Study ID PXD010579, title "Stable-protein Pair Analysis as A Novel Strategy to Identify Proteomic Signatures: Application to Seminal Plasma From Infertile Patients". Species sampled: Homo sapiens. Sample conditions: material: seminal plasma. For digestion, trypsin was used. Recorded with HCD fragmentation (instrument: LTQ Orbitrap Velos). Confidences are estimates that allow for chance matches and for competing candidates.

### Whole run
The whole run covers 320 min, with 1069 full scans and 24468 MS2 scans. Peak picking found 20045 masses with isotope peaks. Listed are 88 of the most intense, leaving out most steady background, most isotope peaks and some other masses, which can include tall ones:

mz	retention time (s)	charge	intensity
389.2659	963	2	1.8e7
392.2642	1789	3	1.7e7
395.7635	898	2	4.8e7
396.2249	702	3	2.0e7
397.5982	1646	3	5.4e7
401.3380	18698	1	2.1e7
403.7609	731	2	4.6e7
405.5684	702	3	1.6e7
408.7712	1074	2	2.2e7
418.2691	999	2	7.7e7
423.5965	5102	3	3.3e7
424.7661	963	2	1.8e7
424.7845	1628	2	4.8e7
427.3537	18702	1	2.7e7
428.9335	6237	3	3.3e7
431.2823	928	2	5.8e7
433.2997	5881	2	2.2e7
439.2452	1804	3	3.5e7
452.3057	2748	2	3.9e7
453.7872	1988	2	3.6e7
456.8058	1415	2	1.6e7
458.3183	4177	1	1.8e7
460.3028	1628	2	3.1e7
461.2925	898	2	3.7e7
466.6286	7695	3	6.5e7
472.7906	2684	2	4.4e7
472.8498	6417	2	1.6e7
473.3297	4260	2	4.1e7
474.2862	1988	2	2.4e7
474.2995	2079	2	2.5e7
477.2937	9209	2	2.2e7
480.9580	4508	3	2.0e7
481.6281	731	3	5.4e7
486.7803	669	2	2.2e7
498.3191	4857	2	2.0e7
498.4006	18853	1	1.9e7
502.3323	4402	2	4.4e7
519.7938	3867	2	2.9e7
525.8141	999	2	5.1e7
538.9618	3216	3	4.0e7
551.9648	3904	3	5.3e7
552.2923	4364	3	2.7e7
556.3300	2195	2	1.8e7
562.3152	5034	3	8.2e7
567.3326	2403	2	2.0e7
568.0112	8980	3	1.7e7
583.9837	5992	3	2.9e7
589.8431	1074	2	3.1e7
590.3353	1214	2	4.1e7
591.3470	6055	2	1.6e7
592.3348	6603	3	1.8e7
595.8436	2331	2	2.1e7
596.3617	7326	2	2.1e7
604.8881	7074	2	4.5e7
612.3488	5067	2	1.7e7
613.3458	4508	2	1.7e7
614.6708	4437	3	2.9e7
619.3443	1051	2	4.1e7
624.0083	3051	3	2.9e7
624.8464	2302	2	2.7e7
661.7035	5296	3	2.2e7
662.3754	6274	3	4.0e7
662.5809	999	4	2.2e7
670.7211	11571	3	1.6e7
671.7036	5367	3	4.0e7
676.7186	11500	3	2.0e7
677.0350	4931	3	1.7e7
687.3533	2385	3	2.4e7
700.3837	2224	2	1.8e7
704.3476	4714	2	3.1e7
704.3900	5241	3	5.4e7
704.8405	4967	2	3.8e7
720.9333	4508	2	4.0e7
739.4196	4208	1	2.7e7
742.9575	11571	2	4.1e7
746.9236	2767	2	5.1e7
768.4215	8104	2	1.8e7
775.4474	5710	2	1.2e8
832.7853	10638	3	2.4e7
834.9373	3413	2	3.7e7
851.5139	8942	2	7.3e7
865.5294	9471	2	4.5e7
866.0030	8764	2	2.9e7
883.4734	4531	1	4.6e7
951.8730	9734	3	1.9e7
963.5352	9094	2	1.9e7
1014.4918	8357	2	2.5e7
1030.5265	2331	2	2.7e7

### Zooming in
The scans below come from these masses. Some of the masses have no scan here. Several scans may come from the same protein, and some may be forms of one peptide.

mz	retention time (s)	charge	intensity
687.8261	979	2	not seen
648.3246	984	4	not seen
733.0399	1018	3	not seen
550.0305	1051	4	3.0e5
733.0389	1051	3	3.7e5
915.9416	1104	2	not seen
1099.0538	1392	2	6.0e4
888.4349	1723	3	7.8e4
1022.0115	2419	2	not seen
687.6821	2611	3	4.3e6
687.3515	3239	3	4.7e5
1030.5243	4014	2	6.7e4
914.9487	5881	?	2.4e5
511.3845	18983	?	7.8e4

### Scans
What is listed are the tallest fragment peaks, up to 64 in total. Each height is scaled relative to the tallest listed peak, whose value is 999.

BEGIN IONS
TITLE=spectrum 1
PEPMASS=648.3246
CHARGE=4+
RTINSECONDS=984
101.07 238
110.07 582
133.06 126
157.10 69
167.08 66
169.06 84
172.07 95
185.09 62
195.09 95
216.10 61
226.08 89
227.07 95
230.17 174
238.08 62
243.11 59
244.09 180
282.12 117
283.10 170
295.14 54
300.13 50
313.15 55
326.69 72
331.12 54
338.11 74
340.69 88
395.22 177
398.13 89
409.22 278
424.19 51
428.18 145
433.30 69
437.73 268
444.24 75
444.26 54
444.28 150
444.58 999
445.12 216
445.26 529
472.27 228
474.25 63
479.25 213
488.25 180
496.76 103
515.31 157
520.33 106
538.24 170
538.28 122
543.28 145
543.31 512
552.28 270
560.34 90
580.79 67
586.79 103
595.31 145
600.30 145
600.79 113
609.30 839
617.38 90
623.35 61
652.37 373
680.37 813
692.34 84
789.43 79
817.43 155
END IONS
Fragment assignments: {"y2": 433.30, "y3": 520.33, "y4": 617.38, "b4": 623.35, "b6": 817.43, "b6(2+)": 409.22, "b9(2+)": 580.79, "a6": 789.43, "imm. Q": 101.07, "imm. H": 110.07, "intact tag": 230.17}
Suggested sequence: (+229.16)-GQAHHGTQNPSQDQGNSPSGK(+229.16) [favoured, 80%] or none of these [outside chance, 20%]
Source protein: Semenogelin-2 (SEMG2, Q02383), if the peptide is right

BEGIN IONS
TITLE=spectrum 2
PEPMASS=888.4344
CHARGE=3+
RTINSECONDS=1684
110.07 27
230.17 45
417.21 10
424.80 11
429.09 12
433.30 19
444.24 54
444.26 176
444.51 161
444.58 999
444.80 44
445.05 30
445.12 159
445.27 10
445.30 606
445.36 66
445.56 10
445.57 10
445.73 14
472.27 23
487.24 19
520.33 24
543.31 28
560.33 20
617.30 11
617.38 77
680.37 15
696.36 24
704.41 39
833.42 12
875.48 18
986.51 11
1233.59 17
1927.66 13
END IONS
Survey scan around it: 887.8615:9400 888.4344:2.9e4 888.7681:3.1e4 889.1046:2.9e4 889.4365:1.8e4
Fragment assignments: {"y2": 433.30, "y3": 520.33, "y4": 617.38, "y5": 704.41, "y7": 875.48, "b3": 472.27, "b4": 543.31, "b5": 680.37, "b6": 833.42, "b6(2+)": 417.21, "b7(2+)": 445.73, "b10": 1233.59, "b10(2+)": 617.30, "y8-NH3": 986.51, "b8-H2O(2+)": 487.24, "imm. H": 110.07, "intact tag": 230.17}
Suggested sequence: (+229.16)-GGQAHH(+15.99)GTQNPSQDQGNSPSGK(+229.16) [outside chance, 20%] or (+229.16)-GGQAH(+15.99)HGTQNPSQDQGNSPSGK(+229.16) [outside chance, 20%] or none of these [uncertain, 60%]
Positional isomers that this scan does not fully resolve.
Source protein: Semenogelin-2 (SEMG2, Q02383), if the peptide is right

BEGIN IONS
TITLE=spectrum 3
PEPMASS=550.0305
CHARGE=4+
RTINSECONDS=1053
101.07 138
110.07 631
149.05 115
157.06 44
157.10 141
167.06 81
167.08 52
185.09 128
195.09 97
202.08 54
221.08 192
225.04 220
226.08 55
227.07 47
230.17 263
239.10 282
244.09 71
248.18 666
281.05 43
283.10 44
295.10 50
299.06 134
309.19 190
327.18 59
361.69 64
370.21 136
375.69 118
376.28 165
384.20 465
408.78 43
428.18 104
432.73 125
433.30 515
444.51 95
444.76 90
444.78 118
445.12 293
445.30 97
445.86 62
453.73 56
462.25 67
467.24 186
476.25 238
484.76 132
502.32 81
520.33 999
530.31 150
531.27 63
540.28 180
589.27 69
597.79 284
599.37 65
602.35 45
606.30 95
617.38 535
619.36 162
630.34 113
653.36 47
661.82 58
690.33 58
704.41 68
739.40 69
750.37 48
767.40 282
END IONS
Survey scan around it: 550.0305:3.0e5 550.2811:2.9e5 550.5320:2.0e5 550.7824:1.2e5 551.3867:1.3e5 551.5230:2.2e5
Fragment assignments: {"y1": 376.28, "y2": 433.30, "y3": 520.33, "y4": 617.38, "y4(2+)": 309.19, "y5": 704.41, "b4": 653.36, "b4(2+)": 327.18, "b5": 767.40, "b5(2+)": 384.20, "b6(2+)": 432.73, "b7(2+)": 476.25, "b8(2+)": 540.28, "b9(2+)": 597.79, "b10(2+)": 661.82, "b11(2+)": 690.33, "y3-H2O": 502.32, "y4-H2O": 599.37, "b5-NH3": 750.37, "b5-NH3(2+)": 375.69, "b7-H2O(2+)": 467.24, "b8-H2O(2+)": 531.27, "b9-NH3(2+)": 589.27, "a5": 739.40, "int(PS-CO)": 157.10, "int(PS-H2O)": 167.08, "int(PS)": 185.09, "int(NS)": 202.08, "int(QD)": 244.09, "int(PSQD)": 428.18, "imm. Q": 101.07, "imm. H": 110.07, "intact tag": 230.17}
Suggested sequence: (+229.16)-HGTQNPSQDQGNSPSGK(+229.16) [secure, 99%]
Source protein: Semenogelin-2 (SEMG2, Q02383)

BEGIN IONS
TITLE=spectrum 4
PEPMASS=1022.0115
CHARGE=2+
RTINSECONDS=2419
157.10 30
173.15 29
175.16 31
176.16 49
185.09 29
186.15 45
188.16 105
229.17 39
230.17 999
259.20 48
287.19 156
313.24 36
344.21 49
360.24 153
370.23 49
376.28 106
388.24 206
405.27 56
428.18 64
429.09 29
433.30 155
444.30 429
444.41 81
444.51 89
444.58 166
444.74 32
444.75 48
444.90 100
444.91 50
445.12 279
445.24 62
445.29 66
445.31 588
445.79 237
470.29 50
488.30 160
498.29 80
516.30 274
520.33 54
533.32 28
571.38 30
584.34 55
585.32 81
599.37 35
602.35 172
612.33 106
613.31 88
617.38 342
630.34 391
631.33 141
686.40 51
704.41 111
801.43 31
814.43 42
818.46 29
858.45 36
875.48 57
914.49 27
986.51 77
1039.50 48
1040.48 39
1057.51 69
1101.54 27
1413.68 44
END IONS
Fragment assignments: no assignments
Suggested sequence: no peptide assigned

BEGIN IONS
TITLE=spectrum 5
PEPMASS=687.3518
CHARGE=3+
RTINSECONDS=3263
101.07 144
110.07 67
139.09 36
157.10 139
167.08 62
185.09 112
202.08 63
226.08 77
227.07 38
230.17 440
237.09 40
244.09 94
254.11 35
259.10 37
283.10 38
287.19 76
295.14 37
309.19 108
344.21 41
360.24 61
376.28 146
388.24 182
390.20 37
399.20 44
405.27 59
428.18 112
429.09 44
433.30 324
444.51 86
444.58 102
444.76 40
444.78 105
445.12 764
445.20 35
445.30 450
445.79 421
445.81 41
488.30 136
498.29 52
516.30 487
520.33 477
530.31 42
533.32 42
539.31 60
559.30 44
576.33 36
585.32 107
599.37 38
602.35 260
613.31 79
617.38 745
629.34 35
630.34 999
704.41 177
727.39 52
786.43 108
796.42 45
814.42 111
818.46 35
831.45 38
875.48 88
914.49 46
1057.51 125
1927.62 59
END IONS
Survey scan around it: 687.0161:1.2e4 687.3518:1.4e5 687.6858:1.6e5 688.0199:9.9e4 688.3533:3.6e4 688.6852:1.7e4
Against scan 3, this peptide measures about 137.06 Da lighter. The peaks in common include scan 3's y1, y2, y3, y4, y4(2+) and y5. Shifted by that mass: that scan's b4 to 516.30 (b3 here), b5 to 630.34 (b4 here).
Fragment assignments: {"y1": 376.28, "y2": 433.30, "y3": 520.33, "y4": 617.38, "y4(2+)": 309.19, "y5": 704.41, "y6": 818.46, "y7": 875.48, "b1": 287.19, "b2": 388.24, "b3": 516.30, "b4": 630.34, "b5": 727.39, "b6": 814.42, "b8": 1057.51, "y4-H2O": 599.37, "b3-H2O": 498.29, "b4-NH3": 613.31, "b6-H2O": 796.42, "a2": 360.24, "a3": 488.30, "a4": 602.35, "a6": 786.43, "int(PS-CO)": 157.10, "int(PS-H2O)": 167.08, "int(PS)": 185.09, "int(NS)": 202.08, "int(QD)": 244.09, "int(GNS)": 259.10, "int(PSQD)": 428.18, "imm. Q": 101.07, "intact tag": 230.17}
Suggested sequence: (+229.16)-GTQNPSQDQGNSPSGK(+229.16) [secure, 99%]
Source protein: Semenogelin-2 (SEMG2, Q02383) (or a close relative)

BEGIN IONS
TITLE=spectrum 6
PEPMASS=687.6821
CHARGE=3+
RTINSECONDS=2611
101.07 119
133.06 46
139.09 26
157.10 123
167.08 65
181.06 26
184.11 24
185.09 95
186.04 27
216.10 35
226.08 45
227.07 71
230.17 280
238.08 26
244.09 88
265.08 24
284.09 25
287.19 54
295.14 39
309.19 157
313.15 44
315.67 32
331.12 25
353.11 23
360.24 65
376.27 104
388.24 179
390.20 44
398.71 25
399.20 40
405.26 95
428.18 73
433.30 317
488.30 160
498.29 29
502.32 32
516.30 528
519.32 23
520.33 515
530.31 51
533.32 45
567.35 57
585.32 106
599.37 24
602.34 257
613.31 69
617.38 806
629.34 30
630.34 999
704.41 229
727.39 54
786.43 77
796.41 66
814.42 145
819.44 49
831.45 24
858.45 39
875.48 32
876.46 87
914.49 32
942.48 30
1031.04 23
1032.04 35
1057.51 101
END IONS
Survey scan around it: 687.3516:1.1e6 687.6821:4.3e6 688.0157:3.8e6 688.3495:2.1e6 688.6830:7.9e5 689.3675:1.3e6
Relative to scan 5, the neutral mass is about 0.99 Da heavier. The peaks in common include that scan's b6, b8, y1, y2, y3, y4, y4(2+) and y5. Shifted by that mass: scan 5's y6 to 819.44, y7 to 876.46.
Fragment assignments: {"y1": 376.27, "y2": 433.30, "y3": 520.33, "y4": 617.38, "y4(2+)": 309.19, "y5": 704.41, "y6": 819.44, "y7": 876.46, "b1": 287.19, "b2": 388.24, "b3": 516.30, "b4": 630.34, "b5": 727.39, "b6": 814.42, "b7": 942.48, "b8": 1057.51, "y3-H2O": 502.32, "y4-H2O": 599.37, "y7-H2O": 858.45, "b3-H2O": 498.29, "b4-NH3": 613.31, "b6-H2O": 796.41, "a2": 360.24, "a3": 488.30, "a4": 602.34, "a6": 786.43, "a7": 914.49, "int(PS-CO)": 157.10, "int(PS-H2O)": 167.08, "int(PS)": 185.09, "int(SQ)": 216.10, "int(QD)": 244.09, "int(PSQ-H2O)": 295.14, "int(PSQ)": 313.15, "int(SQD)": 331.12, "int(PSQD)": 428.18, "imm. Q": 101.07, "intact tag": 230.17}
Suggested sequence: (+229.16)-GTQNPSQDQGN(+0.98)SPSGK(+229.16) [secure, 98%]
Source protein: Semenogelin-2 (SEMG2, Q02383) (or a close relative)

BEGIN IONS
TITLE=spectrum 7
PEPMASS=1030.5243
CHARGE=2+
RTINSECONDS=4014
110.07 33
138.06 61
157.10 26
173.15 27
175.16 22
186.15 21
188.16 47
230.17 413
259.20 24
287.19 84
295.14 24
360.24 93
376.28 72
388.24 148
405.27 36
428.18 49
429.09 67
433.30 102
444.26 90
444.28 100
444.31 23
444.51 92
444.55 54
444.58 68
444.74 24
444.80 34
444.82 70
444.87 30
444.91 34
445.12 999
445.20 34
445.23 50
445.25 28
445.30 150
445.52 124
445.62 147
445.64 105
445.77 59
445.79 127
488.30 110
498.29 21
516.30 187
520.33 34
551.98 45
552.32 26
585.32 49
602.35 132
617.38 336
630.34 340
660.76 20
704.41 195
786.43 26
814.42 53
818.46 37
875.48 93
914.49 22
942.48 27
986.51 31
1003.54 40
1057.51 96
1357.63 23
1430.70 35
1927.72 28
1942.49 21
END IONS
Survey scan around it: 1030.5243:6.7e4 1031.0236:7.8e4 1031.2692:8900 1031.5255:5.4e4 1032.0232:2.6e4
Same neutral mass as scan 5, at another charge, but 13 min later. The peaks in common include that scan's b8, y1, y2, y3, y4, y5, y6 and y7.
Fragment assignments: {"y1": 376.28, "y2": 433.30, "y3": 520.33, "y4": 617.38, "y5": 704.41, "y6": 818.46, "y7": 875.48, "y8": 1003.54, "y12": 1430.70, "b1": 287.19, "b2": 388.24, "b3": 516.30, "b4": 630.34, "b6": 814.42, "b7": 942.48, "b8": 1057.51, "y8-NH3": 986.51, "b3-H2O": 498.29, "a1": 259.20, "a2": 360.24, "a3": 488.30, "a4": 602.35, "a6": 786.43, "a7": 914.49, "int(PSQD)": 428.18, "intact tag": 230.17}
Suggested sequence: (+229.16)-GTQNPSQDQGNSPSGK(+229.16) [secure, 99%]
Source protein: Semenogelin-2 (SEMG2, Q02383) (or a close relative)

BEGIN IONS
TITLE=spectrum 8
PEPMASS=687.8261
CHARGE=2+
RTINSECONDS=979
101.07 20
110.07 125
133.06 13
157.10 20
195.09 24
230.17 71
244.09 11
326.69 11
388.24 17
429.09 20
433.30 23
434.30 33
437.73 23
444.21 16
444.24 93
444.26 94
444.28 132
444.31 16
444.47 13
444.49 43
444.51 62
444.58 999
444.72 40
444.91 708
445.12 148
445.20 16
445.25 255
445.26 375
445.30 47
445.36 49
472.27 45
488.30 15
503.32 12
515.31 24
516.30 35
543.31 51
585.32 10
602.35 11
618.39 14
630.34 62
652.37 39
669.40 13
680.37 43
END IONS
Fragment assignments: {"y1": 133.06, "b2": 388.24, "b3": 516.30, "b4": 630.34, "a3": 488.30, "a4": 602.35, "imm. Q": 101.07, "intact tag": 230.17}
Suggested sequence: (+229.16)-GTQNPSQDQGN [uncertain, 45%] or none of these [uncertain, 55%]
Source protein: Semenogelin-2 (SEMG2, Q02383) (or a close relative), if the peptide is right

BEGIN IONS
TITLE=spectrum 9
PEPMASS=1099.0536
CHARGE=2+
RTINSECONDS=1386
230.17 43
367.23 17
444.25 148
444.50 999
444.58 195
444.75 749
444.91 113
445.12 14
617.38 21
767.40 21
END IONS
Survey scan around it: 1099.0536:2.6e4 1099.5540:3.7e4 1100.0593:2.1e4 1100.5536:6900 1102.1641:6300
Fragment assignments: {"y4": 617.38, "b1": 367.23, "b5": 767.40, "intact tag": 230.17}
Suggested sequence: (+229.16)-HGTQNPSQDQGNSPSGK(+229.16) [uncertain, 60%] or none of these [uncertain, 40%]
Source protein: Semenogelin-2 (SEMG2, Q02383), if the peptide is right

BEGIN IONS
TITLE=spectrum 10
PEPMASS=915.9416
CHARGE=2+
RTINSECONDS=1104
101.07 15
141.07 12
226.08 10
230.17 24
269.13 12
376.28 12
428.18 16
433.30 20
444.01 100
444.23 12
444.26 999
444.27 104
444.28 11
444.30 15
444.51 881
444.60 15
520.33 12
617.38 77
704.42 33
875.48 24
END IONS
Relative to scan 5, the neutral mass is about 229.16 Da lighter. Recurring here: scan 5's y1, y2, y3, y4, y5 and y7.
Fragment assignments: {"y1": 376.28, "y2": 433.30, "y3": 520.33, "y4": 617.38, "y5": 704.42, "y7": 875.48, "b2-H2O": 141.07, "b3-H2O": 269.13, "imm. Q": 101.07, "intact tag": 230.17}
Suggested sequence: GTQNPSQDQGNSPSGK(+229.16) [probable, 90%]
Source protein: Semenogelin-2 (SEMG2, Q02383) (or a close relative)

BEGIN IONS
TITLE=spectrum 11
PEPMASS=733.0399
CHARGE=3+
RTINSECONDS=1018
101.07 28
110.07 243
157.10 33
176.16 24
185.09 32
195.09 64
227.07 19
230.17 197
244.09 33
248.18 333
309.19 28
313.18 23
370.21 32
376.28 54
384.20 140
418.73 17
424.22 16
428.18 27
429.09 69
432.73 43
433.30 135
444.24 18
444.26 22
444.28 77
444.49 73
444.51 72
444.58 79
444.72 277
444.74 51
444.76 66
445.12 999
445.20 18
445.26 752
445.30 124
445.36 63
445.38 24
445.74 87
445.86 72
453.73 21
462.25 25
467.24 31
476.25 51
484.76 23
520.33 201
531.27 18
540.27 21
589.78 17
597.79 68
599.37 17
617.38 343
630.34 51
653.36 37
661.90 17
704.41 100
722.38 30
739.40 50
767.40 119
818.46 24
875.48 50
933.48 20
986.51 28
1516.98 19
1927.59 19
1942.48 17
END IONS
The same neutral mass as scan 3, at another charge. Shared peaks include that scan's b8(2+), b9(2+), y1, y2, y3, y4, y4(2+) and y5.
Fragment assignments: {"y1": 376.28, "y2": 433.30, "y3": 520.33, "y4": 617.38, "y4(2+)": 309.19, "y5": 704.41, "y6": 818.46, "y7": 875.48, "b4": 653.36, "b5": 767.40, "b5(2+)": 384.20, "b6(2+)": 432.73, "b7(2+)": 476.25, "b8(2+)": 540.27, "b9(2+)": 597.79, "y4-H2O": 599.37, "y8-NH3": 986.51, "b6-NH3(2+)": 424.22, "b7-H2O": 933.48, "b7-H2O(2+)": 467.24, "b8-H2O(2+)": 531.27, "a5": 739.40, "int(PSQD)": 428.18, "imm. Q": 101.07, "imm. H": 110.07, "intact tag": 230.17}
Suggested sequence: (+229.16)-HGTQNPSQDQGNSPSGK(+229.16) [secure, 99%]
Source protein: Semenogelin-2 (SEMG2, Q02383)

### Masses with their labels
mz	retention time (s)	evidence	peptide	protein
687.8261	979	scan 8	(+229.16)-GTQNPSQDQGN (only a guess)	SEMG2 (or a close relative), if the peptide is right
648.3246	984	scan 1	(+229.16)-GQAHHGTQNPSQDQGNSPSGK(+229.16) (uncertain)	SEMG2, if the peptide is right
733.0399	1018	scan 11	(+229.16)-HGTQNPSQDQGNSPSGK(+229.16)	SEMG2
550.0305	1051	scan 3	(+229.16)-HGTQNPSQDQGNSPSGK(+229.16)	SEMG2
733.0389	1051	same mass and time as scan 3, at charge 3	(+229.16)-HGTQNPSQDQGNSPSGK(+229.16)	SEMG2
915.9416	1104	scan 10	GTQNPSQDQGNSPSGK(+229.16)	SEMG2 (or a close relative)
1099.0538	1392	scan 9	(+229.16)-HGTQNPSQDQGNSPSGK(+229.16) (uncertain)	SEMG2, if the peptide is right
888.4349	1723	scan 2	(+229.16)-GGQAHH(+15.99)GTQNPSQDQGNSPSGK(+229.16) (only a guess)	SEMG2, if the peptide is right
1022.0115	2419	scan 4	no label	-
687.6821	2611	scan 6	(+229.16)-GTQNPSQDQGN(+0.98)SPSGK(+229.16)	SEMG2 (or a close relative)
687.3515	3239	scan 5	(+229.16)-GTQNPSQDQGNSPSGK(+229.16)	SEMG2 (or a close relative)
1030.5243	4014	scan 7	(+229.16)-GTQNPSQDQGNSPSGK(+229.16)	SEMG2 (or a close relative)
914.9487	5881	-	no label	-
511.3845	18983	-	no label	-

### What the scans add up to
- Scans 3, 5, 6, 7, 10 and 11: 2 peptides of Semenogelin-2 (SEMG2, Q02383). These scans cover residues 137-153 of its 582 residues. 1 of the peptides could also come from a close relative. Scans 1, 2, 8 and 9 may belong here too.